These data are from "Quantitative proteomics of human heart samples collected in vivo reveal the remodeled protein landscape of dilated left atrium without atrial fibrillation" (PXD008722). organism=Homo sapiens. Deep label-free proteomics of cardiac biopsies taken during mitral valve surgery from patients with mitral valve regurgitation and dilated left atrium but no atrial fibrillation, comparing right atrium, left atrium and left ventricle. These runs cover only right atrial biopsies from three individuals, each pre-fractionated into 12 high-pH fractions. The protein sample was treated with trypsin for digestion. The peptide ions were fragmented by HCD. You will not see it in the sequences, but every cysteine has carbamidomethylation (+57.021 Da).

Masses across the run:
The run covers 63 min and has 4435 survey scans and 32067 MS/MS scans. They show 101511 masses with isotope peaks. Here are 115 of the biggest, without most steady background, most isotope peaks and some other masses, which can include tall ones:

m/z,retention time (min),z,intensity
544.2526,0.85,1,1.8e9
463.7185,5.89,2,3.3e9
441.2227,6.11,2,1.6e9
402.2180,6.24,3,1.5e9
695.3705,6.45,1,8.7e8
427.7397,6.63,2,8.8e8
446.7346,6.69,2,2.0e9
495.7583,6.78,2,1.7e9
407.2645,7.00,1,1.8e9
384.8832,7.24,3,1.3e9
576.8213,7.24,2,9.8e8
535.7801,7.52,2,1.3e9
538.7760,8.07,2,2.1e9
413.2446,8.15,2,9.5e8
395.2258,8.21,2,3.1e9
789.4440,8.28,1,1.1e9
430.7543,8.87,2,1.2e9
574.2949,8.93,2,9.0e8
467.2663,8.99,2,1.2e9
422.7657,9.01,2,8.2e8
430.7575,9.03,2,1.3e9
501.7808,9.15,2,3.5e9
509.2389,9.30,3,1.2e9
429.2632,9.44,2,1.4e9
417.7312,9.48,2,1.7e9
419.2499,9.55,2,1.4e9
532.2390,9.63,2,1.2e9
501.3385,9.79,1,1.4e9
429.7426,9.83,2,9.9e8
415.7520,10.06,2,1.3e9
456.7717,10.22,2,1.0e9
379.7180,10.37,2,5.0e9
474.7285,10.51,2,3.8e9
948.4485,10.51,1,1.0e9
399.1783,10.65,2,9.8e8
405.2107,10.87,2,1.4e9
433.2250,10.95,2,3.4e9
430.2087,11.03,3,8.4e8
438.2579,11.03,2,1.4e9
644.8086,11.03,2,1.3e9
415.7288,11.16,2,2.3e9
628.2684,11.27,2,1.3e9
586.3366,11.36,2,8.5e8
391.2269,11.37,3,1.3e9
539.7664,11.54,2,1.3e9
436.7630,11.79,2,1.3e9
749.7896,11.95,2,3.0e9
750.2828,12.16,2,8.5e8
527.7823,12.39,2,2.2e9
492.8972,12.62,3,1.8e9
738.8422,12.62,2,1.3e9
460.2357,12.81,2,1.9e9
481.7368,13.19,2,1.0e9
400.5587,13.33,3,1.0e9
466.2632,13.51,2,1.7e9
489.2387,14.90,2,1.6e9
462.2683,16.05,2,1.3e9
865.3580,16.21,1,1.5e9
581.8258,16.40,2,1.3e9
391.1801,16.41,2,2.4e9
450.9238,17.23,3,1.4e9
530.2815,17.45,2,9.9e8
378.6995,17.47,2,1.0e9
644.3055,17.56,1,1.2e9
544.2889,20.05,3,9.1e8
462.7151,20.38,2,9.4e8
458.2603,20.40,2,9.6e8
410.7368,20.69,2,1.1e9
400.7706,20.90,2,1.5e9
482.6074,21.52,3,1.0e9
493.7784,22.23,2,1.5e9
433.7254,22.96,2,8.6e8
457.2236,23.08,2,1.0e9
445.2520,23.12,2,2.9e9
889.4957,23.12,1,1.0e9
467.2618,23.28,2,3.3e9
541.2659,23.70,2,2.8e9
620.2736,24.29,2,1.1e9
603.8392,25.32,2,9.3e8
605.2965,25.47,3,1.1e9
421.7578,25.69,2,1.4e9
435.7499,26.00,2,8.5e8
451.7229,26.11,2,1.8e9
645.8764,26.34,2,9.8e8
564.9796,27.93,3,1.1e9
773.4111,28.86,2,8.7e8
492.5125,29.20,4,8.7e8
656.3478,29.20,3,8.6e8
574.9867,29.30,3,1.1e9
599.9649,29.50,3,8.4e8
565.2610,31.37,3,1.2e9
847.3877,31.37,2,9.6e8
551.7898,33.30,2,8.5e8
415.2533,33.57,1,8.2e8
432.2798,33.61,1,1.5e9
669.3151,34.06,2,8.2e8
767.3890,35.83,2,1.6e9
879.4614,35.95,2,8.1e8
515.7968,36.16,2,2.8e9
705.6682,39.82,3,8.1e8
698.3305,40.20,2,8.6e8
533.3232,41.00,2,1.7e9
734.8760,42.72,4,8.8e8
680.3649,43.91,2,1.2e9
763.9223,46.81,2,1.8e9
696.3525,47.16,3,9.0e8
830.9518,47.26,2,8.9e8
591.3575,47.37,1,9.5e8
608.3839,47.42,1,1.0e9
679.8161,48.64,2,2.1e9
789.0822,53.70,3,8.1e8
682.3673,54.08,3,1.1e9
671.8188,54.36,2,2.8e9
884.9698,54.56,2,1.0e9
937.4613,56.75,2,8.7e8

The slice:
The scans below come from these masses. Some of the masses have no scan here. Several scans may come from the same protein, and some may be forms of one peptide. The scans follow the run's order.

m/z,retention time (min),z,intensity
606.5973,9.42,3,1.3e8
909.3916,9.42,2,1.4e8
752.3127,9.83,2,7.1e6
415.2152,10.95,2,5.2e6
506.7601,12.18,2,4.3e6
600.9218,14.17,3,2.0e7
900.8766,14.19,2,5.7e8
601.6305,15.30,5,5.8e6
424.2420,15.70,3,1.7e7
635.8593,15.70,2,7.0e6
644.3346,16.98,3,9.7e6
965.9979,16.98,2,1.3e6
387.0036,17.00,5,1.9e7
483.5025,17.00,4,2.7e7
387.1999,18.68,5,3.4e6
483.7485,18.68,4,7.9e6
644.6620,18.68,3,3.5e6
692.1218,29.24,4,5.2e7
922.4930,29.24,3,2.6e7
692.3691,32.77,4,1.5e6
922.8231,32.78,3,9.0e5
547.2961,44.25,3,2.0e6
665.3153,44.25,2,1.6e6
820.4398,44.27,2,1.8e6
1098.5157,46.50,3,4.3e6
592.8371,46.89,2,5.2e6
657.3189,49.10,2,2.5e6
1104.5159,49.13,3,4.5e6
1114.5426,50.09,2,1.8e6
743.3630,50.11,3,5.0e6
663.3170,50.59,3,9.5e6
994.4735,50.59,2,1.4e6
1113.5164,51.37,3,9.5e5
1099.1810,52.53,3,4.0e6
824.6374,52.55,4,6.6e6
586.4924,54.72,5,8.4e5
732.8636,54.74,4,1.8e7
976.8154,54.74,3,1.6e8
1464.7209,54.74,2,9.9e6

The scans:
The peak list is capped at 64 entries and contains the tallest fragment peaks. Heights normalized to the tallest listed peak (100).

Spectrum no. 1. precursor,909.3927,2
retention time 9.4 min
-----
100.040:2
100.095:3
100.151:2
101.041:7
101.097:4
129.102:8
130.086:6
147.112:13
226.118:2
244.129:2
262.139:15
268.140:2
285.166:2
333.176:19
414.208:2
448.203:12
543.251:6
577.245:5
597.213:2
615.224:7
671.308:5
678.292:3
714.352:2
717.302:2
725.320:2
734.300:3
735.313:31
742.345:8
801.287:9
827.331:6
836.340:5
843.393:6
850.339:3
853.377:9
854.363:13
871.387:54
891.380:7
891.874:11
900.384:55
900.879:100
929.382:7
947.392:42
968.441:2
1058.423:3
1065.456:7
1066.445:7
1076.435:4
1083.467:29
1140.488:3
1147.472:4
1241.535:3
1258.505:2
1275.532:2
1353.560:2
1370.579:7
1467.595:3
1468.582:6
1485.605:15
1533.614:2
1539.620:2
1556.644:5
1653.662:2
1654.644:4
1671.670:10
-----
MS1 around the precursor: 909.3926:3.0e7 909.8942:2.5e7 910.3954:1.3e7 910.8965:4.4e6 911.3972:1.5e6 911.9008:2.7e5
Peak labels: y1 +K 147.11, y2 +D 262.14, y3 +A 333.18, y4 +D 448.20, y5 +E 577.25, y6 +T 678.29, y7 +G 735.31, y8 +D 850.34, y9 +P 947.39, y10 +E 1076.44, y11 +A 1147.47, y12 +Q 1275.53, y14 +EE 1533.61, b2 +QR 285.17, b3 +E 414.21, b4 +E 543.25, b5 +Q 671.31, b6 +A 742.35, b7 +E 871.39, b8 +P 968.44, b9 +D 1083.47, b10 +G 1140.49, b11 +T 1241.54, b12 +E 1370.58, b13 +D 1485.61, b14 +A 1556.64, b15 +D 1671.67, b15²⁺ 836.34, y1-H2O 129.10, y1-NH3 130.09, y2-H2O 244.13, y7-H2O 717.30, y9-H2O 929.38, y10-H2O 1058.42, y12-NH3 1258.51, b2-NH3 268.14, b6-NH3 725.32, b7-H2O 853.38, b7-NH3 854.36, b9-H2O 1065.46, b9-NH3 1066.45, b12-NH3 1353.56, b13-H2O 1467.60, b13-NH3 1468.58, b13-H2O²⁺ 734.30, b14-NH3 1539.62, b15-H2O 1653.66, b15-NH3 1654.64, b15-H2O²⁺ 827.33, a6 714.35, a7 843.39, parent-H2O²⁺ 900.38, parent-NH3²⁺ 900.88, internal-PDGTED 615.22
Putative IDs:
- QREEQAEPDGTEDADK - confident
Source protein: Myosin-6 (MYH6, P13533)

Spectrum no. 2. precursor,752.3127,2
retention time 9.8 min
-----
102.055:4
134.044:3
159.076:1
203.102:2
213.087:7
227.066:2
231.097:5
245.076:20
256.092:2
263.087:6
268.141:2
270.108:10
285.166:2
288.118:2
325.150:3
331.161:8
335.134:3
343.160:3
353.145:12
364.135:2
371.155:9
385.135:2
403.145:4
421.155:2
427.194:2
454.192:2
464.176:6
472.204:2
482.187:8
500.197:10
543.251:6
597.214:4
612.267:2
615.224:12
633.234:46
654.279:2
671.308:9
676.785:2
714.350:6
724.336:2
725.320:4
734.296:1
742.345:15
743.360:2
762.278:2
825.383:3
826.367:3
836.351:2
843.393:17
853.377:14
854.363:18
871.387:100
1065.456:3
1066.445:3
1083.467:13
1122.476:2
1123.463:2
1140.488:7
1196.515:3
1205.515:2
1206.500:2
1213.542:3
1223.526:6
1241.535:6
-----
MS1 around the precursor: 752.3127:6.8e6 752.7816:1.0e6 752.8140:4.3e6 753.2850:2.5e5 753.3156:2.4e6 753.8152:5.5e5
Relative to scan 1, the neutral mass is about 314.16 Da lighter. Shared peaks include that scan's b2, b4, b5, b6, b7, b9, b10 and b11. Moved by the same mass: scan 1's y4 to 134.04 (y1 here), y5 to 263.09 (y2 here), y6 to 364.14 (y3 here), y7 to 421.16 (y4 here), y9 to 633.23 (y6 here).
Peak labels: y1 +D 134.04, y2 +E 263.09, y3 +T 364.14, y4 +G 421.16, y6 +PD 633.23, y7 +E 762.28, b2 +QR 285.17, b4 +EE 543.25, b5 +Q 671.31, b6 +A 742.35, b7 +E 871.39, b9 +PD 1083.47, b10 +G 1140.49, b11 +T 1241.54, y2-H2O 245.08, y4-H2O 403.15, y6-H2O 615.22, b2-NH3 268.14, b5-NH3 654.28, b6-H2O 724.34, b6-NH3 725.32, b7-H2O 853.38, b7-NH3 854.36, b7-H2O²⁺ 427.19, b9-H2O 1065.46, b9-NH3 1066.45, b10-H2O 1122.48, b10-NH3 1123.46, b11-H2O 1223.53, b11-H2O²⁺ 612.27, b12-H2O²⁺ 676.79, a6 714.35, a7 843.39, a11 1213.54, internal-GT 159.08, internal-TE-CO 203.10, internal-PD 213.09, internal-TE 231.10, internal-PDG 270.11, internal-GTE 288.12, internal-PDGT 371.16, internal-PDGTE 500.20, imm. E 102.06
Putative IDs:
- QREEQAEPDGTED - confident
Source protein: Myosin-6 (MYH6, P13533)

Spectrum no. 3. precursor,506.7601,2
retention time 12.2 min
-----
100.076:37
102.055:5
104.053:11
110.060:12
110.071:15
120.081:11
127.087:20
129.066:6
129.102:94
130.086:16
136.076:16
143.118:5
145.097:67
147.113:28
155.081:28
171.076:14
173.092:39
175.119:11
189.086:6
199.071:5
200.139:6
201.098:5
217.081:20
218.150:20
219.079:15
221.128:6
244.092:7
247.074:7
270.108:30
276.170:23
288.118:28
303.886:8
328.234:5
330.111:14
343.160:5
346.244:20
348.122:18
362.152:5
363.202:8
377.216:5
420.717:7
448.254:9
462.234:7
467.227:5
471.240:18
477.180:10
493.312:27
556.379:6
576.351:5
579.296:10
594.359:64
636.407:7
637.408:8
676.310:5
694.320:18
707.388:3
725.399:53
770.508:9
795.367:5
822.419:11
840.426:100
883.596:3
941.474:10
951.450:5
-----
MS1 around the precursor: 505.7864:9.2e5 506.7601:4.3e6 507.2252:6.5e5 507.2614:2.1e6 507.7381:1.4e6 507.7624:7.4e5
Peak labels: y1 +K 147.11, y2 +A 218.15, y3 +K 346.24, y4 +F 493.31, y5 +T 594.36, y6 +M 725.40, y6²⁺ 363.20, y7 +D 840.43, y7²⁺ 420.72, y8 +T 941.47, y8²⁺ 471.24, b2 +AT 173.09, b3 +D 288.12, b7 795.37, y1-H2O 129.10, y1-NH3 130.09, y2-H2O 200.14, y3-H2O 328.23, y5-H2O 576.35, y6-H2O 707.39, y7-H2O 822.42, y8-H2O²⁺ 462.23, b2-H2O 155.08, b3-H2O 270.11, a2 145.10, internal-TD-CO 189.09, internal-TD-H2O 199.07, internal-TD 217.08, internal-DM-CO 219.08, internal-DM 247.07, internal-FK 276.17, internal-TDM-H2O 330.11, internal-TDM 348.12, internal-TFK 377.22, internal-TFKA 448.25, imm. M 104.05, imm. F 120.08
Putative IDs:
- ATDMTFKAK - confident
Source protein: Myosin-6 (MYH6, P13533) (or a close relative)

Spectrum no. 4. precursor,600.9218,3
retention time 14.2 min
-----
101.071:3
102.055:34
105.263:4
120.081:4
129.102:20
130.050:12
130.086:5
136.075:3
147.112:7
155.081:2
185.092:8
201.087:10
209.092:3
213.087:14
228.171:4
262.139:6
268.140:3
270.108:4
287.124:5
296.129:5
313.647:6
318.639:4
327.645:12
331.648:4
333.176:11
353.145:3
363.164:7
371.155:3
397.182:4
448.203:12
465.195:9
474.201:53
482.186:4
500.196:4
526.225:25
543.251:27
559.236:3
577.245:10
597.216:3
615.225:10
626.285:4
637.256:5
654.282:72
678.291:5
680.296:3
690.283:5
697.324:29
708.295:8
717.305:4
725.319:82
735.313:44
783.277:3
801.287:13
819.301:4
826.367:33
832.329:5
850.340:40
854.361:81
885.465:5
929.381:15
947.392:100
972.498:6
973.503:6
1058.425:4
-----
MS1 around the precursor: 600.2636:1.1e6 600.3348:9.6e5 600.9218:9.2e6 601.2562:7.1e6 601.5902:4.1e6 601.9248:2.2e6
Compared with scan 1, the neutral mass is about 17.03 Da lighter. Recurring here: scan 1's y2, y3, y4, y5, y6, y7, y8 and y9. Shifted by that mass: that scan's b2 to 268.14, b3 to 397.18, b4 to 526.23, b5 to 654.28, b6 to 725.32.
Peak labels: y1 +K 147.11, y2 +D 262.14, y3 +A 333.18, y4 +D 448.20, y5 +E 577.25, y6 +T 678.29, y7 +G 735.31, y8 +D 850.34, y9 +P 947.39, y9²⁺ 474.20, b2 +[Gln->pyro-Glu]-QR 268.14, b3 +E 397.18, b4 +E 526.23, b5 +Q 654.28, b5²⁺ 327.65, b6 +A 725.32, b6²⁺ 363.16, b7 +E 854.36, y1-H2O 129.10, y1-NH3 130.09, y5-H2O 559.24, y7-H2O 717.31, y8-H2O 832.33, y9-H2O 929.38, y9-H2O²⁺ 465.20, y10-H2O 1058.43, b5-NH3 637.26, b5-H2O²⁺ 318.64, b6-NH3 708.30, a5 626.29, a6 697.32, a7 826.37, internal-PD-CO 185.09, internal-AE 201.09, internal-PD 213.09, internal-PDG 270.11, internal-PDGT 371.16, internal-PDGTE 500.20, internal-REEQ 543.25, internal-PDGTED 615.23, imm. Q 101.07, imm. E 102.06
Putative IDs:
- [Gln->pyro-Glu]-QREEQAEPDGTEDADK - confident
Source protein: Myosin-6 (MYH6, P13533)

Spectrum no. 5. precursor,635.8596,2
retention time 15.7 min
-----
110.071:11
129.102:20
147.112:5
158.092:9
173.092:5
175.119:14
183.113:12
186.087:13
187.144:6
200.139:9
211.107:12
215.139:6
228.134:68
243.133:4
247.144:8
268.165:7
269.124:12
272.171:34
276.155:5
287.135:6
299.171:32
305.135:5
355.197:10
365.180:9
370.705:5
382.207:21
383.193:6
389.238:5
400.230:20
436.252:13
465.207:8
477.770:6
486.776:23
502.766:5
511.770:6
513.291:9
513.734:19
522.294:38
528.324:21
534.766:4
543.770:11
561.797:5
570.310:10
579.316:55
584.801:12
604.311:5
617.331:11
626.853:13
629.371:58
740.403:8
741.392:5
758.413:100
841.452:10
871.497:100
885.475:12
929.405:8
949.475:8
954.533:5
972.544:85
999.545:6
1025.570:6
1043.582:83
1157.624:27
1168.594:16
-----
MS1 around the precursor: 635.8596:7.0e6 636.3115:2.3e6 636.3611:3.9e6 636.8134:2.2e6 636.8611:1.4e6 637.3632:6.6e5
Peak labels: y1 +R 175.12, y2 +P 272.17, y3 +Q 400.23, y4 +K 528.32, y5 +T 629.37, y6 +E 758.41, y8 +TL 972.54, y8²⁺ 486.78, y9 +A 1043.58, y9²⁺ 522.29, y10 +N 1157.62, y10²⁺ 579.32, b2 +IN 228.13, b3 +A 299.17, b8²⁺ 436.25, b9 +Q 999.55, y1-NH3 158.09, y6-H2O 740.40, y6-NH3 741.39, y6-H2O²⁺ 370.71, y8-H2O 954.53, y8-H2O²⁺ 477.77, y9-H2O 1025.57, y9-H2O²⁺ 513.29, y10-H2O²⁺ 570.31, b2-NH3 211.11, b4-H2O 382.21, b4-NH3 383.19, a2 200.14, parent-H2O²⁺ 626.85, internal-AT 173.09, internal-NA 186.09, internal-TL-CO 187.14, internal-TL 215.14, internal-LE 243.13, internal-NAT-H2O 269.12, internal-NAT 287.14
Putative IDs:
- INATLETKQPR - confident
Source protein: Myosin-6 (MYH6, P13533) (or a close relative)

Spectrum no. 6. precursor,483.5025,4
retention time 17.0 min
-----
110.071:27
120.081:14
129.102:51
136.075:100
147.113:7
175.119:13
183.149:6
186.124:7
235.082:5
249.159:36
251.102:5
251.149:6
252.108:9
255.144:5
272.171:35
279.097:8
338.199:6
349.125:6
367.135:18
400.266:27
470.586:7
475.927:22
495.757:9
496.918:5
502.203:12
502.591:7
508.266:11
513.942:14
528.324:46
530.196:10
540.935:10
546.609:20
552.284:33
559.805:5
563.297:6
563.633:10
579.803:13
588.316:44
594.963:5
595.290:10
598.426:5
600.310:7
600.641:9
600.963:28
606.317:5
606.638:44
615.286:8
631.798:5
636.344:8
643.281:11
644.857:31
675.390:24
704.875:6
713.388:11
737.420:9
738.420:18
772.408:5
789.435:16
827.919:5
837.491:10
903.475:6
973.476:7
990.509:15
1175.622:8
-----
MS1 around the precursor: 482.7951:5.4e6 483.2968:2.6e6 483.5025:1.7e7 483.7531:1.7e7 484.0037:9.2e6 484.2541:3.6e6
Peak labels: y1 +R 175.12, y2 +P 272.17, y3 +K 400.27, y4 +Q 528.32, y5 +F 675.39, y5²⁺ 338.20, y6 +N 789.44, y7 +N 903.48, y8 +S 990.51, y8²⁺ 495.76, y9²⁺ +K 559.81, y10 +G 1175.62, y10²⁺ 588.32, y11²⁺ +L 644.86, y12²⁺ +H 713.39, y12³⁺ 475.93, y13³⁺ +N 513.94, y14²⁺ +D 827.92, y14³⁺ 552.28, y15³⁺ +Y 606.64, b5 643.28, y2-NH3 255.14, y6-NH3 772.41, y8-NH3 973.48, y10-NH3²⁺ 579.80, y11-NH3²⁺ 636.34, y12-NH3²⁺ 704.88, a2 249.16, a5 615.29, internal-GK 186.12, internal-YD-CO 251.10, internal-HL 251.15, internal-NH 252.11, internal-YD 279.10, internal-DNH 367.14, internal-YDNH 530.20, imm. H 110.07, imm. F 120.08, imm. Y 136.08
Putative IDs:
- LYDNHLGKSNNFQKPR - confident
Source protein: Myosin-6 (MYH6, P13533)

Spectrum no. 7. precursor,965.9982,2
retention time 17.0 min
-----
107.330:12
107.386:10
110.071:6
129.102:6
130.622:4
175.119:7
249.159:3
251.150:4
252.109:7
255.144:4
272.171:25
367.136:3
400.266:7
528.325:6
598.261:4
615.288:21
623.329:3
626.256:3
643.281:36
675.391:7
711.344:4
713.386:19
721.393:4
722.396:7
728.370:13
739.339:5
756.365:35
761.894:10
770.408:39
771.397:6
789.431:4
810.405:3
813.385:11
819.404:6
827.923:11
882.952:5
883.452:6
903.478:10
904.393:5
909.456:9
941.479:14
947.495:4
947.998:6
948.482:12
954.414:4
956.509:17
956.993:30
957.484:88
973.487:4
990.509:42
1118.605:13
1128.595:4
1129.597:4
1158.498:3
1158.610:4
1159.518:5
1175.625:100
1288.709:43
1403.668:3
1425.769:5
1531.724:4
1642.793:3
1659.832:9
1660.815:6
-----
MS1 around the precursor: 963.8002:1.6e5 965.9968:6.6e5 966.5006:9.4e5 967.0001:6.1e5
Same neutral mass as scan 6, at another charge and at about the same time. The peaks in common include that scan's y4, y5, y6, y7, y8, y10, y12²⁺ and y14²⁺.
Peak labels: y1 +R 175.12, y2 +P 272.17, y3 +K 400.27, y4 +Q 528.33, y5 +F 675.39, y6 +N 789.43, y7 +N 903.48, y8 +S 990.51, y9 +K 1118.61, y10 +G 1175.63, y11 +L 1288.71, y12 +H 1425.77, y12²⁺ 713.39, y13²⁺ +N 770.41, y14²⁺ +D 827.92, y15²⁺ +Y 909.46, b5 643.28, b6 +L 756.37, b7 +G 813.39, b8 +K 941.48, b12 1403.67, b13 +Q 1531.72, b14 +K 1659.83, y2-NH3 255.14, y8-NH3 973.49, y13-NH3²⁺ 761.89, y14-NH3²⁺ 819.40, b5-NH3 626.26, b6-NH3 739.34, b14-NH3 1642.79, a2 249.16, a5 615.29, a6 728.37, parent-H2O²⁺ 956.99, parent-NH3²⁺ 957.48, internal-HL 251.15, internal-NH 252.11, internal-DNH 367.14, imm. H 110.07
Putative IDs:
- LYDNHLGKSNNFQKPR - confident
Source protein: Myosin-6 (MYH6, P13533)

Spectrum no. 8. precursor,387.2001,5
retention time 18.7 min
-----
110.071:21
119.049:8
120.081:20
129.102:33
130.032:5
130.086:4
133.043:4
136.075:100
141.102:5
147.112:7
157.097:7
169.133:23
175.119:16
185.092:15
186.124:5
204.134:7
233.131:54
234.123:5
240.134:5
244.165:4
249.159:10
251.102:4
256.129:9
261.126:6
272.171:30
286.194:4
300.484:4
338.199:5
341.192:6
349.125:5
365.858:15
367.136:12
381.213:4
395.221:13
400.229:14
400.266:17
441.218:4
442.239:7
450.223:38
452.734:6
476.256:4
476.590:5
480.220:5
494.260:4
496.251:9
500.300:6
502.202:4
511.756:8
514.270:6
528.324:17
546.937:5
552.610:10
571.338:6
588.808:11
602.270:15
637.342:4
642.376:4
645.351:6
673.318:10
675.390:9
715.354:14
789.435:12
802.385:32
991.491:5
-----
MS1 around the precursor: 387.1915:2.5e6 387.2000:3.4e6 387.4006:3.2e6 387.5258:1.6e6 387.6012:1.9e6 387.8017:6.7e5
Relative to scan 7, this peptide measures about 0.98 Da heavier. Recurring here: scan 7's y1, y2, y3, y4, y5 and y6. Moved by the same mass: scan 7's y8 to 991.49.
Peak labels: y1 +R 175.12, y2 +P 272.17, y3 +K 400.27, y4 +Q 528.32, y5 +F 675.39, y5²⁺ 338.20, y6 +N 789.44, y6²⁺ 395.22, y7²⁺ +N[Deamidated] 452.73, y8 +S 991.49, y8²⁺ 496.25, y10²⁺ +GK 588.81, y11²⁺ +L 645.35, y12³⁺ +H 476.26, y13³⁺ +N 514.27, y14³⁺ +D 552.61, a2 249.16, internal-GK 186.12, internal-DNH 367.14, internal-DNHL 480.22, imm. H 110.07, imm. F 120.08, imm. Y 136.08, y12³⁺ isotope 476.59
Putative IDs:
- LYDNHLGKSN[Deamidated]NFQKPR - confident
Source protein: Myosin-6 (MYH6, P13533)

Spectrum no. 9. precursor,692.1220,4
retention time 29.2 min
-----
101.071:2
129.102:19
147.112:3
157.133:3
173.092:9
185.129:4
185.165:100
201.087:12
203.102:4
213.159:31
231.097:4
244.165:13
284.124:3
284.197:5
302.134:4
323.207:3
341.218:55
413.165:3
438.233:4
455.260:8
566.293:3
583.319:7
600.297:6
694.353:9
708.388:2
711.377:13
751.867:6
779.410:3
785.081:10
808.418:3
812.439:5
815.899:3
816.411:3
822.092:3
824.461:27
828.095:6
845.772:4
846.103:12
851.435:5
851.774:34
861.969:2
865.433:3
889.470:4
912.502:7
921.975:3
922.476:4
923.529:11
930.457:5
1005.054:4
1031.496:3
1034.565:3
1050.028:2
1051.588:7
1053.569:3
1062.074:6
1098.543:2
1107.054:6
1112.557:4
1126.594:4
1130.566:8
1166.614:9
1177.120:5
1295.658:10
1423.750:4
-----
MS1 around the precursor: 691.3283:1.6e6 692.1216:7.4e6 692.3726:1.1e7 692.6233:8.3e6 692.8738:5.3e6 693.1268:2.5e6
Peak labels: y1 +K 147.11, y2 +P 244.17, y3 +P 341.22, y4 +N 455.26, y5 +Q 583.32, y6 +Q 711.38, y7 +L 824.46, y8 +V 923.53, y9 +Q 1051.59, y10 +D 1166.61, y11 +E 1295.66, y12 +K 1423.75, y14²⁺ +TV 812.44, y15²⁺ +V 861.97, y16²⁺ +T 912.50, y18²⁺ +GK 1005.05, y19²⁺ +N 1062.07, y19³⁺ 708.39, y20²⁺ +E 1126.59, y21²⁺ +T 1177.12, y21³⁺ 785.08, y22³⁺ +E 828.10, y23³⁺ +A 851.77, y24³⁺ +I 889.47, b2 +VI 213.16, b3 +A 284.20, b17²⁺ 921.98, y1-H2O 129.10, y3-H2O 323.21, y4-NH3 438.23, y5-NH3 566.29, y6-NH3 694.35, y9-NH3 1034.57, y19-NH3²⁺ 1053.57, a2 185.17, internal-IA-CO 157.13, internal-AE-CO 173.09, internal-IA 185.13, internal-AE 201.09, internal-ET-CO 203.10, internal-ET 231.10, internal-AET-H2O 284.12, internal-AET 302.13, imm. Q 101.07, b17²⁺ isotope 922.48
Putative IDs:
- VIAETENGKTVTVKEDQVLQQNPPK - confident
Source protein: Myosin-6 (MYH6, P13533)

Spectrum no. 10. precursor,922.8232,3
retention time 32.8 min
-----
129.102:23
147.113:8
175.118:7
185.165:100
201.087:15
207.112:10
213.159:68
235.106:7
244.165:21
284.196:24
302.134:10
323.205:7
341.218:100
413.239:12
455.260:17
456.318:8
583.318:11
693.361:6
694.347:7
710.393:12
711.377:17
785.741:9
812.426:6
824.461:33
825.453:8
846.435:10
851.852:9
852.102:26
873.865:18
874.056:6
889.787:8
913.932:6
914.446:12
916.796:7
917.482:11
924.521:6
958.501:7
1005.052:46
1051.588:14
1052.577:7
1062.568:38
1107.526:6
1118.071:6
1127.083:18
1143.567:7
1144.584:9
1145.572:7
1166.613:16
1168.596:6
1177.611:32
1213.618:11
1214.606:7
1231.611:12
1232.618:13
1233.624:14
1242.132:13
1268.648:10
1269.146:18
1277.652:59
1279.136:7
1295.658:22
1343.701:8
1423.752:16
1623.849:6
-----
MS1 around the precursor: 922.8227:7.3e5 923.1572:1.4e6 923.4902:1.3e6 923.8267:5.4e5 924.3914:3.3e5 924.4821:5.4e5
Compared with scan 9, the neutral mass is about 0.99 Da heavier. Shared peaks include scan 9's y5, y6, y7, y9, y10, y11, y12 and y18²⁺. Moved by the same mass, divided by the ion's charge: scan 9's y19²⁺ to 1062.57, y20²⁺ to 1127.08, y21²⁺ to 1177.61, y23³⁺ to 852.10.
Peak labels: y1 +K 147.11, y2 +P 244.17, y3 +P 341.22, y4 +N 455.26, y5 +Q 583.32, y6 +Q 711.38, y7 +L 824.46, y9 +QV 1051.59, y10 +D 1166.61, y11 +E 1295.66, y12 +K 1423.75, y18²⁺ 1005.05, y19²⁺ +N[Deamidated] 1062.57, y20²⁺ +E 1127.08, y21²⁺ +T 1177.61, y22²⁺ +E 1242.13, y23²⁺ +A 1277.65, y23³⁺ 852.10, b2 +VI 213.16, b3 +A 284.20, b4 +E 413.24, b13 1343.70, b22²⁺ 1213.62, y1-H2O 129.10, y3-H2O 323.21, y6-NH3 694.35, y21-H2O²⁺ 1168.60, y22-NH3²⁺ 1233.62, y23-H2O²⁺ 1268.65, y23-NH3²⁺ 1269.15, a2 185.17, internal-AE 201.09, internal-AET 302.13
Putative IDs:
- VIAETEN[Deamidated]GKTVTVKEDQVLQQNPPK - confident
Source protein: Myosin-6 (MYH6, P13533)

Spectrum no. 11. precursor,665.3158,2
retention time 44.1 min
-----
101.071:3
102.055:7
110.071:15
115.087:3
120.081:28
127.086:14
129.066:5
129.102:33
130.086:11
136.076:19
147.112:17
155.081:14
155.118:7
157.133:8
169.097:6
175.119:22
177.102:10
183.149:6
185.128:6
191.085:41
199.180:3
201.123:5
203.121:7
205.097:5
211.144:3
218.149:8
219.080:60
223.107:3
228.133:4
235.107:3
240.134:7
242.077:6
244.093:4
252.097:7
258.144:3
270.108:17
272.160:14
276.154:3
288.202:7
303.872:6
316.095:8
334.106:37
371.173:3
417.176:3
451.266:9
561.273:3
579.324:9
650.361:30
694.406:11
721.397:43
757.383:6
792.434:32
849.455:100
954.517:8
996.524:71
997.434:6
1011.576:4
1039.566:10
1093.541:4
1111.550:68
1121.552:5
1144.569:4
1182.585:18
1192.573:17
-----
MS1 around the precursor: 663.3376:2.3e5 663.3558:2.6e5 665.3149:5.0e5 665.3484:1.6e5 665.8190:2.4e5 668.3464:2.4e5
Peak labels: y1 +R 175.12, y2 +L 288.20, y3 +Y 451.27, y4 +Q 579.32, y5 +A 650.36, y6 +A 721.40, y7 +A 792.43, y8 +G 849.46, y9 +F 996.52, y10 +D 1111.55, y11 +A 1182.59, b2 +M[Oxidation]A 219.08, b3 +D 334.11, y10-H2O 1093.54, b2-CH4SO 155.08, b3-CH4SO 270.11, b3-H2O 316.10, b4-CH4SO 417.18, a2 191.09, internal-GA 129.07, internal-FG-CO 177.10, internal-FG 205.10, imm. Q 101.07, imm. F 120.08, imm. Y 136.08
Putative IDs:
- M[Oxidation]ADFGAAAQYLR - confident
Source protein: Myosin-6 (MYH6, P13533)

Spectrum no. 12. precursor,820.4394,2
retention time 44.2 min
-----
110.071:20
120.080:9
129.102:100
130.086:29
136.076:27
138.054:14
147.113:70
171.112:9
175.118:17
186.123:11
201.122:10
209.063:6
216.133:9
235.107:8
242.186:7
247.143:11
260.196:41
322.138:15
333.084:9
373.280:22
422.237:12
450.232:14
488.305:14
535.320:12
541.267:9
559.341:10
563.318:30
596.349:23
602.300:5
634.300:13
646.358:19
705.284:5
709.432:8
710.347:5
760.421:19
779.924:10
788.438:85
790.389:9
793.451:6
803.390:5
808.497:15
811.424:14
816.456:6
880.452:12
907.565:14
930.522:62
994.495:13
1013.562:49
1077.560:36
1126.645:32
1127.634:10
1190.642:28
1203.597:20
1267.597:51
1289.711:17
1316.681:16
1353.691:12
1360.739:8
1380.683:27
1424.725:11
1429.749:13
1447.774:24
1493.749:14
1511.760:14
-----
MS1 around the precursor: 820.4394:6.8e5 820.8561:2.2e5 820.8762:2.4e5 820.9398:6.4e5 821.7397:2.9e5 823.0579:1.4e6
Peak labels: y1 +K 147.11, y2 +L 260.20, y3 +L 373.28, y4 +D 488.31, y5 +A 559.34, y7 +NS 760.42, y9 +GL 930.52, y10 +M[Oxidation] 1077.56, y11 +L 1190.64, y12 +Y 1353.69, y13 +A 1424.73, y14 +S 1511.76, b2 +KS 216.13, b4 +AY 450.23, b5 +L 563.32, b6 +M[Oxidation] 710.35, b8 +GL 880.45, b9 +N 994.50, b10²⁺ +S 541.27, b12 +AD 1267.60, b12²⁺ 634.30, b13 +L 1380.68, b14 +L 1493.75, y1-H2O 129.10, y1-NH3 130.09, y2-H2O 242.19, y10-CH4SO 1013.56, y11-CH4SO 1126.65, y12-CH4SO 1289.71, y13-CH4SO 1360.74, y14-CH4SO 1447.77, b8-CH4SO 816.46, b12-CH4SO 1203.60, b13-CH4SO 1316.68, a4 422.24, a5 535.32, parent-CH4SO²⁺ 788.44, parent-H2O²⁺ 811.42, internal-GL 171.11, internal-AY 235.11, internal-SAY 322.14, imm. Y 136.08
Putative IDs:
- KSAYLM[Oxidation]GLNSADLLK - confident
Source protein: Myosin-6 (MYH6, P13533) (or a close relative)

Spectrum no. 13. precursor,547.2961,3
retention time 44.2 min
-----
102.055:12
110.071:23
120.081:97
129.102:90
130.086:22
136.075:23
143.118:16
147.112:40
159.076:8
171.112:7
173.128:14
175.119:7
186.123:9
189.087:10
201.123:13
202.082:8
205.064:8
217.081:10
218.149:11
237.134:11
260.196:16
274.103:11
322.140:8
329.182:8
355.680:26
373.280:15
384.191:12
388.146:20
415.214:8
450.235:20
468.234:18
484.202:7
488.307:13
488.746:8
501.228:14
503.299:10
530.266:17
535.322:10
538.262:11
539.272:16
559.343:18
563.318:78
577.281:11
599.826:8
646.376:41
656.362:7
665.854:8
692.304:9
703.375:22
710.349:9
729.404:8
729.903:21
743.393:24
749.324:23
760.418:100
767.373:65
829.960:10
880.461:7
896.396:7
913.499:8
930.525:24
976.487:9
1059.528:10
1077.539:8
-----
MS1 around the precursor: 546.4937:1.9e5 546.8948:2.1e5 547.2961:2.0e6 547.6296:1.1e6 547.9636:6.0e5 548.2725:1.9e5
The same neutral mass as scan 12, at another charge and at about the same time. The peaks in common include scan 12's b8, y1, y2, y3, y4, y5, y7 and y9.
Peak labels: y1 +K 147.11, y2 +L 260.20, y3 +L 373.28, y4 +D 488.31, y5 +A 559.34, y6 +S 646.38, y7 +N 760.42, y9 +GL 930.53, b4 450.24, b5 +L 563.32, b6 +M[Oxidation] 710.35, b6²⁺ 355.68, b7 +G 767.37, b7²⁺ 384.19, b8 +L 880.46, y1-H2O 129.10, y1-NH3 130.09, y7-NH3 743.39, y9-NH3 913.50, b7-CH4SO 703.38, b9-H2O 976.49, b9-H2O²⁺ 488.75, a5 535.32, internal-GL-CO 143.12, internal-SA 159.08, internal-GL 171.11, internal-NS 202.08, internal-M[Oxidation]G 205.06, internal-SAD 274.10, internal-SAY 322.14, internal-NSAD 388.15, imm. Y 136.08
Putative IDs:
- KSAYLM[Oxidation]GLNSADLLK - confident
Source protein: Myosin-6 (MYH6, P13533) (or a close relative)

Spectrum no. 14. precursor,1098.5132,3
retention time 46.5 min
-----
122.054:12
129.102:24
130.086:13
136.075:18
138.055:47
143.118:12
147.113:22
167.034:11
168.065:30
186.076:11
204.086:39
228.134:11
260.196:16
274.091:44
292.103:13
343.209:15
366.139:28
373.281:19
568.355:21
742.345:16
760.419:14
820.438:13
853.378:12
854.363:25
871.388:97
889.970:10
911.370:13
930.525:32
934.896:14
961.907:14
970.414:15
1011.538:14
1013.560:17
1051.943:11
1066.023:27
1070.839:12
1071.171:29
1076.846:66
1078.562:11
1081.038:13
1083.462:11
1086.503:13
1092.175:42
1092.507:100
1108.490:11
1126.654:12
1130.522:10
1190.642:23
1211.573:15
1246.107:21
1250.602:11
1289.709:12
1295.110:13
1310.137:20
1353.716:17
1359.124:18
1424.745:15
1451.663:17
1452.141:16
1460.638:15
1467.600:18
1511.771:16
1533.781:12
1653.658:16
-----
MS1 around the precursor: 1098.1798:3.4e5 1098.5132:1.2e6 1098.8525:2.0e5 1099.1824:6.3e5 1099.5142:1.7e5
Peak labels: no assignments
Putative IDs: unassigned

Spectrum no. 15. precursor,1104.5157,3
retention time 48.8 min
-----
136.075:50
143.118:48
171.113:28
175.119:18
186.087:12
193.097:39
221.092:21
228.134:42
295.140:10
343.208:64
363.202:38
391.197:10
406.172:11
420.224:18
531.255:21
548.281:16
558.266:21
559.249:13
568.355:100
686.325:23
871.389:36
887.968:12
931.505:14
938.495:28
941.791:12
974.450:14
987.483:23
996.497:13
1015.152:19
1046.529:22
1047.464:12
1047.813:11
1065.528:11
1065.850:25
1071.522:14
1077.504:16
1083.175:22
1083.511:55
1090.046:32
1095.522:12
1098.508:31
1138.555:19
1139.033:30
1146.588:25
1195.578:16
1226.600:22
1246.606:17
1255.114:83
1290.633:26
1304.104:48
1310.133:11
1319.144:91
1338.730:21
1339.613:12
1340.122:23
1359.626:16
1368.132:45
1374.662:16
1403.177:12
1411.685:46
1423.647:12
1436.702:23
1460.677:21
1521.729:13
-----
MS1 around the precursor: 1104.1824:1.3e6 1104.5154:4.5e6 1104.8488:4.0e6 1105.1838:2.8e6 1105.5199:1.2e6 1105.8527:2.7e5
Peak labels: no assignments
Putative IDs: unknown

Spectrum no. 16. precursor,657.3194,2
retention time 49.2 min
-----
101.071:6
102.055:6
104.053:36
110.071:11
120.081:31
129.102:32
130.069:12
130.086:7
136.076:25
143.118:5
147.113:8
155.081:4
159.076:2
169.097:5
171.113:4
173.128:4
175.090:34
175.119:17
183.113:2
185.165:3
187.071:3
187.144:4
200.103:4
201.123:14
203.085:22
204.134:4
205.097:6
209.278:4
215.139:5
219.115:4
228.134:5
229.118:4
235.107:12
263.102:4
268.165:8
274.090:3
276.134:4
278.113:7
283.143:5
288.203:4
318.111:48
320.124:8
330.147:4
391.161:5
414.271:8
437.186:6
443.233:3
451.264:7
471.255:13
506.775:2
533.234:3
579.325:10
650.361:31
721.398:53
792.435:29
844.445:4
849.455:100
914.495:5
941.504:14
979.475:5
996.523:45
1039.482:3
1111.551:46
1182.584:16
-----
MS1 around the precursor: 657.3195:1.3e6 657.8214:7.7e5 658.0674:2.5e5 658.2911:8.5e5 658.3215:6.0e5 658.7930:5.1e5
Compared with scan 11, the neutral mass is about 15.99 Da lighter. Shared peaks include scan 11's y4, y5, y6, y7, y8, y9, y10 and y11. Moved by the same mass: scan 11's b2 to 203.09, b3 to 318.11.
Peak labels: y1 +R 175.12, y2 +L 288.20, y3 +Y 451.26, y4 +Q 579.33, y5 +A 650.36, y6 +A 721.40, y7 +A 792.44, y8 +G 849.46, y9 +F 996.52, y10 +D 1111.55, y11 +A 1182.58, b2 +MA 203.09, b3 +D 318.11, a2 175.09, internal-AD-CO 159.08, internal-AD 187.07, internal-AQ 200.10, internal-FG 205.10, internal-DF-CO 235.11, internal-DF 263.10, internal-FGA 276.13, internal-DFG 320.12, internal-ADFG 391.16, imm. Q 101.07, imm. M 104.05, imm. F 120.08, imm. Y 136.08
Putative IDs:
- MADFGAAAQYLR - confident
Source protein: Myosin-6 (MYH6, P13533)

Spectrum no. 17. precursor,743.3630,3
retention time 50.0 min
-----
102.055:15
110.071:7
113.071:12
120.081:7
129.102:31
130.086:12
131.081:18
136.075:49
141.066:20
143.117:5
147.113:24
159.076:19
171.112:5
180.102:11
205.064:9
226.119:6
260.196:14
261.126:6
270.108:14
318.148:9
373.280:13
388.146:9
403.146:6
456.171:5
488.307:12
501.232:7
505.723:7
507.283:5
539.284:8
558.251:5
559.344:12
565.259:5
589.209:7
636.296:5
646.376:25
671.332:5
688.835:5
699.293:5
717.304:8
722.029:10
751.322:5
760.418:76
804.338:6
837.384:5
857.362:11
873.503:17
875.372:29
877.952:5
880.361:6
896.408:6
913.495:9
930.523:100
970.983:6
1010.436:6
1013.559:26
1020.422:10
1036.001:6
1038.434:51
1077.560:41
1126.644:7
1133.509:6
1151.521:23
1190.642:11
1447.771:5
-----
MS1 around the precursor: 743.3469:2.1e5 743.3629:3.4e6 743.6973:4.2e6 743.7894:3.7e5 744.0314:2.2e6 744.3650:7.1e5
Compared with scan 13, the neutral mass is about 588.20 Da heavier. Recurring here: that scan's y1, y2, y3, y4, y5, y6, y7 and y9. Shifted by that mass: that scan's b4 to 1038.43 (b10 here), b5 to 1151.52 (b11 here).
Peak labels: y1 +K 147.11, y2 +L 260.20, y3 +L 373.28, y4 +D 488.31, y5 +A 559.34, y6 +S 646.38, y7 +N 760.42, y8 +L 873.50, y9 +G 930.52, y10 +M[Oxidation] 1077.56, y10²⁺ 539.28, y11 +L 1190.64, y16²⁺ 877.95, y18²⁺ +DA 970.98, b2 +GT 159.08, b4 +ED 403.15, b6 +AD 589.21, b7 +K 717.30, b8 +S 804.34, b9 +A 875.37, b10 +Y 1038.43, b11 +L 1151.52, y1-H2O 129.10, y1-NH3 130.09, y9-NH3 913.50, y10-CH4SO 1013.56, y10-CH4SO²⁺ 507.28, y11-CH4SO 1126.64, y14-CH4SO 1447.77, b2-H2O 141.07, b3-H2O 270.11, b5-H2O 456.17, b7-H2O 699.29, b9-H2O 857.36, b10-H2O 1020.42, b11-H2O 1133.51, a2 131.08, a10 1010.44, parent-CH4SO³⁺ 722.03, internal-GL-CO 143.12, internal-GL 171.11, internal-M[Oxidation]G 205.06, internal-LM[Oxidation] 261.13, internal-LM[Oxidation]G 318.15, internal-NSAD 388.15, imm. E 102.06, imm. Y 136.08
Putative IDs:
- GTEDADKSAYLM[Oxidation]GLNSADLLK - confident
Source protein: Myosin-6 (MYH6, P13533)

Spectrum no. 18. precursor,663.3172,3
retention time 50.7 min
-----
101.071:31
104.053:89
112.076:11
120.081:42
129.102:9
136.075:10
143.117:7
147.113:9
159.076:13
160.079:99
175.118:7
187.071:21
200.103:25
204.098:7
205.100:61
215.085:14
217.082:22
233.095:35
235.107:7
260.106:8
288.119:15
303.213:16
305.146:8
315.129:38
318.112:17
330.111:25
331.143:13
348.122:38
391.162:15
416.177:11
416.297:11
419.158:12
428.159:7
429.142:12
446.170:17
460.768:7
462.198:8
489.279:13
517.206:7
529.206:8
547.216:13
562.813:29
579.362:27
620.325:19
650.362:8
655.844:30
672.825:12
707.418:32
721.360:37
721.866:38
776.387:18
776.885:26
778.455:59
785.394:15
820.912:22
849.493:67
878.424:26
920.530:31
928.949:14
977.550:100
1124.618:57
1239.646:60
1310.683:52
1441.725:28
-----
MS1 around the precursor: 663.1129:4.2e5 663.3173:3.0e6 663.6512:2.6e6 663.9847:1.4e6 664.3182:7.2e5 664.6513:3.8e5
Peak labels: y1 +K 147.11, y2 +R 303.21, y3 +L 416.30, y4 +Y 579.36, y5 +Q 707.42, y6 +A 778.46, y7 +A 849.49, y8 +A 920.53, y8²⁺ 460.77, y9 +G 977.55, y9²⁺ 489.28, y10 +F 1124.62, y10²⁺ 562.81, y11 +D 1239.65, y11²⁺ 620.33, y12 +A 1310.68, y12²⁺ 655.84, y13 +M 1441.73, y13²⁺ 721.36, y14²⁺ +Q 785.39, y15²⁺ +A 820.91, y16²⁺ +D 878.42, y17²⁺ +T 928.95, b2 +MT 233.10, b3 +D 348.12, b4 +A 419.16, b5 +Q 547.22, y1-H2O 129.10, y14-H2O²⁺ 776.39, y14-NH3²⁺ 776.89, b2-H2O 215.09, b3-H2O 330.11, b5-H2O 529.21, a2 205.10, a4 391.16, internal-DA-CO 159.08, internal-DA 187.07, internal-AQ 200.10, internal-TD 217.08, internal-QM 260.11, internal-TDA 288.12, internal-DAQ 315.13, internal-MAD 318.11, internal-AQM 331.14, internal-TDAQ 416.18, internal-DAQM 446.17, imm. Q 101.07, imm. M 104.05, imm. F 120.08, imm. Y 136.08, y13²⁺ isotope 721.87
Putative IDs:
- MTDAQMADFGAAAQYLRK - confident
Source protein: Myosin-6 (MYH6, P13533)

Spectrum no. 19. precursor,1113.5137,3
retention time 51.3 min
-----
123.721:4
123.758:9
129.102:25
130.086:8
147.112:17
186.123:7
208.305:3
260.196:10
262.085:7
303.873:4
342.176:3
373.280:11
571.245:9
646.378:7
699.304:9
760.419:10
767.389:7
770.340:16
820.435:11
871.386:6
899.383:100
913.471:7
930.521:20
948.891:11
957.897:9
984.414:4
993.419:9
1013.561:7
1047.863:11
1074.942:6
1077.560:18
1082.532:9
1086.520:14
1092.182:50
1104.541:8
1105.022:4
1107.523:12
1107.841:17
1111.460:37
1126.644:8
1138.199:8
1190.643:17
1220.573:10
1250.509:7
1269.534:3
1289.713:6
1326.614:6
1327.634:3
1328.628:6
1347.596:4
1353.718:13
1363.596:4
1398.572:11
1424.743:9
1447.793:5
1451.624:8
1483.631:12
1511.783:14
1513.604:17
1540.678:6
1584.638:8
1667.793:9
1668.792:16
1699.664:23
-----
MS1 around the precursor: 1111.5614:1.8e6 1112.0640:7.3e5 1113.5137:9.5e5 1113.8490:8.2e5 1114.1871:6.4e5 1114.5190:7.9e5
Against scan 17, this peptide measures about 1110.45 Da heavier. Shared peaks include scan 17's y1, y2, y3, y6, y7, y9, y10 and y11. Shifted by that mass: that scan's b2 to 1269.53 (b11 here), b4 to 1513.60 (b13 here), b6 to 1699.66 (b15 here).
Peak labels: y1 +K 147.11, y2 +L 260.20, y3 +L 373.28, y6 +SAD 646.38, y7 +N 760.42, y9 +GL 930.52, y10 +M[Oxidation] 1077.56, y11 +L 1190.64, y12 +Y 1353.72, y13 +A 1424.74, y14 +S 1511.78, y15²⁺ +K 820.44, y17²⁺ +AD 913.47, y23²⁺ 1220.57, b4 571.25, b5 +Q 699.30, b6 +A 770.34, b7 +E 899.38, b9 +PD 1111.46, b11 +GT 1269.53, b12 +E 1398.57, b13 +D 1513.60, b14 +A 1584.64, b15 +D 1699.66, b17²⁺ +KS 957.90, b18²⁺ +A 993.42, b19²⁺ +Y 1074.94, b27²⁺ 1483.63, y1-H2O 129.10, y1-NH3 130.09, y10-CH4SO 1013.56, y11-CH4SO 1126.64, y12-CH4SO 1289.71, b17-H2O²⁺ 948.89, b18-H2O²⁺ 984.41, a7 871.39, parent-CH4SO³⁺ 1092.18, parent-NH3³⁺ 1107.84
Putative IDs:
- [Formyl]-QREEQAEPDGTEDADKSAYLM[Oxidation]GLNSADLLK - probable
Source protein: Myosin-6 (MYH6, P13533)

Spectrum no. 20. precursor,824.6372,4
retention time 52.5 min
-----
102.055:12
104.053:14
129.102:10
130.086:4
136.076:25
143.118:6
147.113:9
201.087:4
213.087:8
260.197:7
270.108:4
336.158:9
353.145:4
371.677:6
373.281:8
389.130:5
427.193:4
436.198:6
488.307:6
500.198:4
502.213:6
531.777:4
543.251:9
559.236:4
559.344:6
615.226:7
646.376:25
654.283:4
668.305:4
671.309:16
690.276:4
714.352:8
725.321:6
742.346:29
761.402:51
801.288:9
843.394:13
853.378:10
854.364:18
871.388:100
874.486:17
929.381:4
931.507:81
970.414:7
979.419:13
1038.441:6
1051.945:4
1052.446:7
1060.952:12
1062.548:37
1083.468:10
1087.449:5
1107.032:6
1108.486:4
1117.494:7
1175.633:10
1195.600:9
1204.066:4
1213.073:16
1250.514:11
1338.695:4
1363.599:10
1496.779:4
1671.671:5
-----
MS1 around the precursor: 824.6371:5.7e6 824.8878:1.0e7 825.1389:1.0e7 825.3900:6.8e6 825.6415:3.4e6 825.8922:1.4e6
Compared with scan 1, the neutral mass is about 1477.75 Da heavier. Shared peaks include scan 1's b4, b5, b6, b7, b9, b15 and y1.
Peak labels: y1 +K 147.11, y2 +L 260.20, y3 +L 373.28, y4 +D 488.31, y5 +A 559.34, y6 +S 646.38, y7 +N[Deamidated] 761.40, y8 +L 874.49, y9 +G 931.51, y10 +M 1062.55, y10²⁺ 531.78, y11 +L 1175.63, y12 +Y 1338.70, y21²⁺ 1107.03, y23²⁺ +PD 1213.07, b4 543.25, b5 +Q 671.31, b5²⁺ 336.16, b6 +A 742.35, b6²⁺ 371.68, b7 +E 871.39, b7²⁺ 436.20, b9 +PD 1083.47, b15 1671.67, b18²⁺ +KSA 979.42, b19²⁺ +Y 1060.95, b20²⁺ +L 1117.49, y1-H2O 129.10, y1-NH3 130.09, y23-H2O²⁺ 1204.07, b5-NH3 654.28, b6-NH3 725.32, b7-H2O 853.38, b7-NH3 854.36, b7-H2O²⁺ 427.19, b18-H2O²⁺ 970.41, b19-H2O²⁺ 1051.95, b19-NH3²⁺ 1052.45, b20-H2O²⁺ 1108.49, a6 714.35, a7 843.39, internal-AE 201.09, internal-PD 213.09, internal-PDG 270.11, internal-N[Deamidated]SAD 389.13, internal-PDGTE 500.20, internal-PDGTED 615.23, imm. E 102.06, imm. M 104.05, imm. Y 136.08
Putative IDs:
- QREEQAEPDGTEDADKSAYLMGLN[Deamidated]SADLLK - confident
Source protein: Myosin-6 (MYH6, P13533)

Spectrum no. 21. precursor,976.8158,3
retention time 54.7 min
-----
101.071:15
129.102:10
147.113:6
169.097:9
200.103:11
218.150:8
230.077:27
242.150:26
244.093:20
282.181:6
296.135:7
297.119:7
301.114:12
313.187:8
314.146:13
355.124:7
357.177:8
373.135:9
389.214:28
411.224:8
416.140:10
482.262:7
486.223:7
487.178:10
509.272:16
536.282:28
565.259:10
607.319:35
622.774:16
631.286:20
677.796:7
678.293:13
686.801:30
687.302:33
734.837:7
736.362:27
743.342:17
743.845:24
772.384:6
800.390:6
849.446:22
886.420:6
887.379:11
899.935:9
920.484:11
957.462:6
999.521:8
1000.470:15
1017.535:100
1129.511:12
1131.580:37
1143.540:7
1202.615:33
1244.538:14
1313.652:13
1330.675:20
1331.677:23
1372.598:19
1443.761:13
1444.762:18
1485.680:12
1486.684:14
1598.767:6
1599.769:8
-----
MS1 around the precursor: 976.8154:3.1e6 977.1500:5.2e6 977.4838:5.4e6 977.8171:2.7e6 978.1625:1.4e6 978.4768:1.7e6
Peak labels: y1 +K 147.11, y2 +A 218.15, y4 +GN 389.21, y5 +F 536.28, y6 +A 607.32, y7 +E 736.36, y8 +L 849.45, y9 +A 920.48, y10 +P 1017.54, y10²⁺ 509.27, y11 +N 1131.58, y12 +A 1202.62, y13 +Q 1330.68, y14 +I 1443.76, b2 +DN 230.08, b3 +A 301.11, b4 +N[Deamidated] 416.14, b5 +A 487.18, b9 887.38, b10 +L 1000.47, b11 +E 1129.51, b11²⁺ 565.26, b12 +D 1244.54, b12²⁺ 622.77, b13 +Q 1372.60, b13²⁺ 686.80, b14 +I 1485.68, b14²⁺ 743.34, b15 +I 1598.77, y1-H2O 129.10, y10-H2O 999.52, y13-NH3 1313.65, b13-H2O²⁺ 677.80, b13-NH3²⁺ 678.29, b14-NH3²⁺ 734.84, internal-PA 169.10, internal-QA 200.10, internal-QI 242.15, internal-DQ 244.09, internal-PAL 282.18, internal-IQA 313.19, internal-QAN 314.15, internal-EDQ-H2O 355.12, internal-DQI 357.18, internal-EDQ 373.14, internal-PALE 411.22, internal-PALEA 482.26, internal-LEDQ 486.22, imm. Q 101.07, b13²⁺ isotope 687.30, b14²⁺ isotope 743.85, y13 isotope 1331.68, y14 isotope 1444.76, b14 isotope 1486.68, b15 isotope 1599.77
Putative IDs:
- DNAN[Deamidated]ANKGTLEDQIIQANPALEAFGNAK - confident
Source protein: Myosin-6 (MYH6, P13533)

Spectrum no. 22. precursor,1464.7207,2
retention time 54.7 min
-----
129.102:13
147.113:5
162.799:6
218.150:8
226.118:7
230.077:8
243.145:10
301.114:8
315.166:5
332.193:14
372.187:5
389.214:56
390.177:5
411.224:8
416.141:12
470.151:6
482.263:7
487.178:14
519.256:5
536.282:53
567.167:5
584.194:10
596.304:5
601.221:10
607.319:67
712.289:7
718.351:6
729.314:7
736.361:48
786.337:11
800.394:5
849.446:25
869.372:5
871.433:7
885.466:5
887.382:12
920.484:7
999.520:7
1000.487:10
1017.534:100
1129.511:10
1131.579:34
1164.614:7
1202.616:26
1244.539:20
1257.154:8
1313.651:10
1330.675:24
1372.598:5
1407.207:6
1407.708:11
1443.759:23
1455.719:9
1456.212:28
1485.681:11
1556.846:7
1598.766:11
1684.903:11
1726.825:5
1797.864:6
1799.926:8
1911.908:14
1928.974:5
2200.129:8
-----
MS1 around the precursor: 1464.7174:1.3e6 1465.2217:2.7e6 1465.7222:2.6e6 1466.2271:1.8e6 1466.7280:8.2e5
Same neutral mass as scan 21, at another charge and at about the same time. Shared peaks include scan 21's y7, y8, y9, y10, y11, y12, y13 and y14.
Peak labels: y1 +K 147.11, y2 +A 218.15, y3 +N 332.19, y4 +G 389.21, y5 +F 536.28, y6 +A 607.32, y7 +E 736.36, y8 +L 849.45, y9 +A 920.48, y10 +P 1017.53, y11 +N 1131.58, y12 +A 1202.62, y13 +Q 1330.68, y14 +I 1443.76, y15 +I 1556.85, y16 +Q 1684.90, y17 +D 1799.93, y18 +E 1928.97, y21 +GTL 2200.13, y22²⁺ +K 1164.61, y24²⁺ +AN 1257.15, y27²⁺ +NAN[Deamidated] 1407.21, b2 +DN 230.08, b3 +A 301.11, b4 +N[Deamidated] 416.14, b5 +A 487.18, b6 +N 601.22, b7 +K 729.31, b8 +G 786.34, b9 +T 887.38, b11 +LE 1129.51, b12 +D 1244.54, b13 +Q 1372.60, b14 +I 1485.68, b15 +I 1598.77, b16 +Q 1726.83, b17 +A 1797.86, b18 +N 1911.91, y1-H2O 129.10, y3-NH3 315.17, y4-NH3 372.19, y5-NH3 519.26, y7-H2O 718.35, y10-H2O 999.52, y13-NH3 1313.65, b5-NH3 470.15, b6-NH3 584.19, b7-NH3 712.29, b9-H2O 869.37, parent-H2O²⁺ 1455.72, parent-NH3²⁺ 1456.21, internal-NK 243.15, internal-AFGN 390.18, internal-PALE 411.22, internal-PALEA 482.26, y27²⁺ isotope 1407.71
Putative IDs:
- DNAN[Deamidated]ANKGTLEDQIIQANPALEAFGNAK - confident
Source protein: Myosin-6 (MYH6, P13533)

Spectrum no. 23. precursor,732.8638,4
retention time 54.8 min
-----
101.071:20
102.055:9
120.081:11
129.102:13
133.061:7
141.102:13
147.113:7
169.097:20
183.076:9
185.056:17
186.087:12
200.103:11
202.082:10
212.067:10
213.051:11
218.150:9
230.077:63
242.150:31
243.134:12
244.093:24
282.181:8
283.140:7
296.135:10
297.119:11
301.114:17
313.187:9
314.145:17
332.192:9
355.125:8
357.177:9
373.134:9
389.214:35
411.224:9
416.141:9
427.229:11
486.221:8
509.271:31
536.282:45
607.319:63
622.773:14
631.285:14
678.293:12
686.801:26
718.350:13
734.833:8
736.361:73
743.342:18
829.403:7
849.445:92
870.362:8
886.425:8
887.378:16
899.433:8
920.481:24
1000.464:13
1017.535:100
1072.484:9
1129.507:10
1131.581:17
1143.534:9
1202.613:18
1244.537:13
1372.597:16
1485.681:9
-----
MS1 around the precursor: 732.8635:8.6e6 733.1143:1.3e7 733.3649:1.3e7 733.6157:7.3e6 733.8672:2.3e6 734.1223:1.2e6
Same neutral mass as scan 21, in a different charge state and at about the same time. Shared peaks include that scan's y6, y7, y8, y9, y10, y10²⁺, y11 and y12.
Peak labels: y1 +K 147.11, y2 +A 218.15, y3 +N 332.19, y4 +G 389.21, y5 +F 536.28, y6 +A 607.32, y7 +E 736.36, y8 +L 849.45, y9 +A 920.48, y10 +P 1017.54, y10²⁺ 509.27, y11 +N 1131.58, y12 +A 1202.61, b2 +DN 230.08, b3 +A 301.11, b4 +N[Deamidated] 416.14, b9 887.38, b10 +L 1000.46, b11 +E 1129.51, b12 +D 1244.54, b12²⁺ 622.77, b13 +Q 1372.60, b13²⁺ 686.80, b14 +I 1485.68, b14²⁺ 743.34, b17²⁺ +IQA 899.43, y1-H2O 129.10, y7-H2O 718.35, b2-H2O 212.07, b2-NH3 213.05, b9-NH3 870.36, b13-NH3²⁺ 678.29, b14-NH3²⁺ 734.83, a2 202.08, internal-PA-CO 141.10, internal-PA 169.10, internal-NA 186.09, internal-QA 200.10, internal-QI 242.15, internal-LE 243.13, internal-DQ 244.09, internal-PAL 282.18, internal-ANP 283.14, internal-IQA 313.19, internal-QAN 314.15, internal-EDQ-H2O 355.13, internal-DQI 357.18, internal-EDQ 373.13, internal-PALE 411.22, internal-IQAN 427.23, internal-LEDQ 486.22, imm. Q 101.07, imm. E 102.06, imm. F 120.08
Putative IDs:
- DNAN[Deamidated]ANKGTLEDQIIQANPALEAFGNAK - probable
- DNANAN[Deamidated]KGTLEDQIIQANPALEAFGNAK - unlikely
The peaks do not settle the modification site.
Source protein: Myosin-6 (MYH6, P13533)

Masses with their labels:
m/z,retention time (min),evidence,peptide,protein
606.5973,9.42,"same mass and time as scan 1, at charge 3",QREEQAEPDGTEDADK,MYH6
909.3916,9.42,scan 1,QREEQAEPDGTEDADK,MYH6
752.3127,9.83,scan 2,QREEQAEPDGTED,MYH6
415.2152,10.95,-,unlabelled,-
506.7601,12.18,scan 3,ATDMTFKAK,MYH6 (or a close relative)
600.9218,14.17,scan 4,[Gln->pyro-Glu]-QREEQAEPDGTEDADK,MYH6
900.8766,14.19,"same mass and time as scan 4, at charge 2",[Gln->pyro-Glu]-QREEQAEPDGTEDADK,MYH6
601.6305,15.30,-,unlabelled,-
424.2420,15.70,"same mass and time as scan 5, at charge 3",INATLETKQPR,MYH6 (or a close relative)
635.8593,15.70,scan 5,INATLETKQPR,MYH6 (or a close relative)
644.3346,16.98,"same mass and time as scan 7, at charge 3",LYDNHLGKSNNFQKPR,MYH6
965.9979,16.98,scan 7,LYDNHLGKSNNFQKPR,MYH6
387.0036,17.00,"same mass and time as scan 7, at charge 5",LYDNHLGKSNNFQKPR,MYH6
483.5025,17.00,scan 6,LYDNHLGKSNNFQKPR,MYH6
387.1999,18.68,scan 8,LYDNHLGKSN[Deamidated]NFQKPR,MYH6
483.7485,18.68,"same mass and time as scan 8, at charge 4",LYDNHLGKSN[Deamidated]NFQKPR,MYH6
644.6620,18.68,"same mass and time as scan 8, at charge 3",LYDNHLGKSN[Deamidated]NFQKPR,MYH6
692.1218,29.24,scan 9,VIAETENGKTVTVKEDQVLQQNPPK,MYH6
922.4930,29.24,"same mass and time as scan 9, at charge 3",VIAETENGKTVTVKEDQVLQQNPPK,MYH6
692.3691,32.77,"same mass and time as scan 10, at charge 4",VIAETEN[Deamidated]GKTVTVKEDQVLQQNPPK,MYH6
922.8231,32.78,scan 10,VIAETEN[Deamidated]GKTVTVKEDQVLQQNPPK,MYH6
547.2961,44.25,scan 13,KSAYLM[Oxidation]GLNSADLLK,MYH6 (or a close relative)
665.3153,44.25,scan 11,M[Oxidation]ADFGAAAQYLR,MYH6
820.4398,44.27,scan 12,KSAYLM[Oxidation]GLNSADLLK,MYH6 (or a close relative)
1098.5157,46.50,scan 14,unlabelled,-
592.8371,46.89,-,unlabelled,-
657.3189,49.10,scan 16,MADFGAAAQYLR,MYH6
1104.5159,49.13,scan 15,unlabelled,-
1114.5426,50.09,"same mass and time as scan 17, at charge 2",GTEDADKSAYLM[Oxidation]GLNSADLLK,MYH6
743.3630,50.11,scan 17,GTEDADKSAYLM[Oxidation]GLNSADLLK,MYH6
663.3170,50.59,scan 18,MTDAQMADFGAAAQYLRK,MYH6
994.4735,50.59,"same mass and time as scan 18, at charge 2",MTDAQMADFGAAAQYLRK,MYH6
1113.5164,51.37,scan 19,[Formyl]-QREEQAEPDGTEDADKSAYLM[Oxidation]GLNSADLLK,MYH6
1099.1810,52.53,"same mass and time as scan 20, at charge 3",QREEQAEPDGTEDADKSAYLMGLN[Deamidated]SADLLK,MYH6
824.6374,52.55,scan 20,QREEQAEPDGTEDADKSAYLMGLN[Deamidated]SADLLK,MYH6
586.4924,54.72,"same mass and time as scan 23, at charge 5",DNAN[Deamidated]ANKGTLEDQIIQANPALEAFGNAK (site uncertain),MYH6
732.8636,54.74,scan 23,DNAN[Deamidated]ANKGTLEDQIIQANPALEAFGNAK (site uncertain),MYH6
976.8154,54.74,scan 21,DNAN[Deamidated]ANKGTLEDQIIQANPALEAFGNAK,MYH6
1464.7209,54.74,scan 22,DNAN[Deamidated]ANKGTLEDQIIQANPALEAFGNAK,MYH6

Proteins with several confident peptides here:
- Scans 1, 2, 3, 4, 5, 6, 7, 8, 9, 10, 11, 12, 13, 16, 17, 18, 19, 20, 21, 22 and 23: 12 peptides of Myosin-6 (MYH6, P13533). These scans cover residues 1-18, 59-83, 208-235, 369-398, 444-454 and 544-568 of its 1939 residues. 3 of the peptides could also come from a close relative.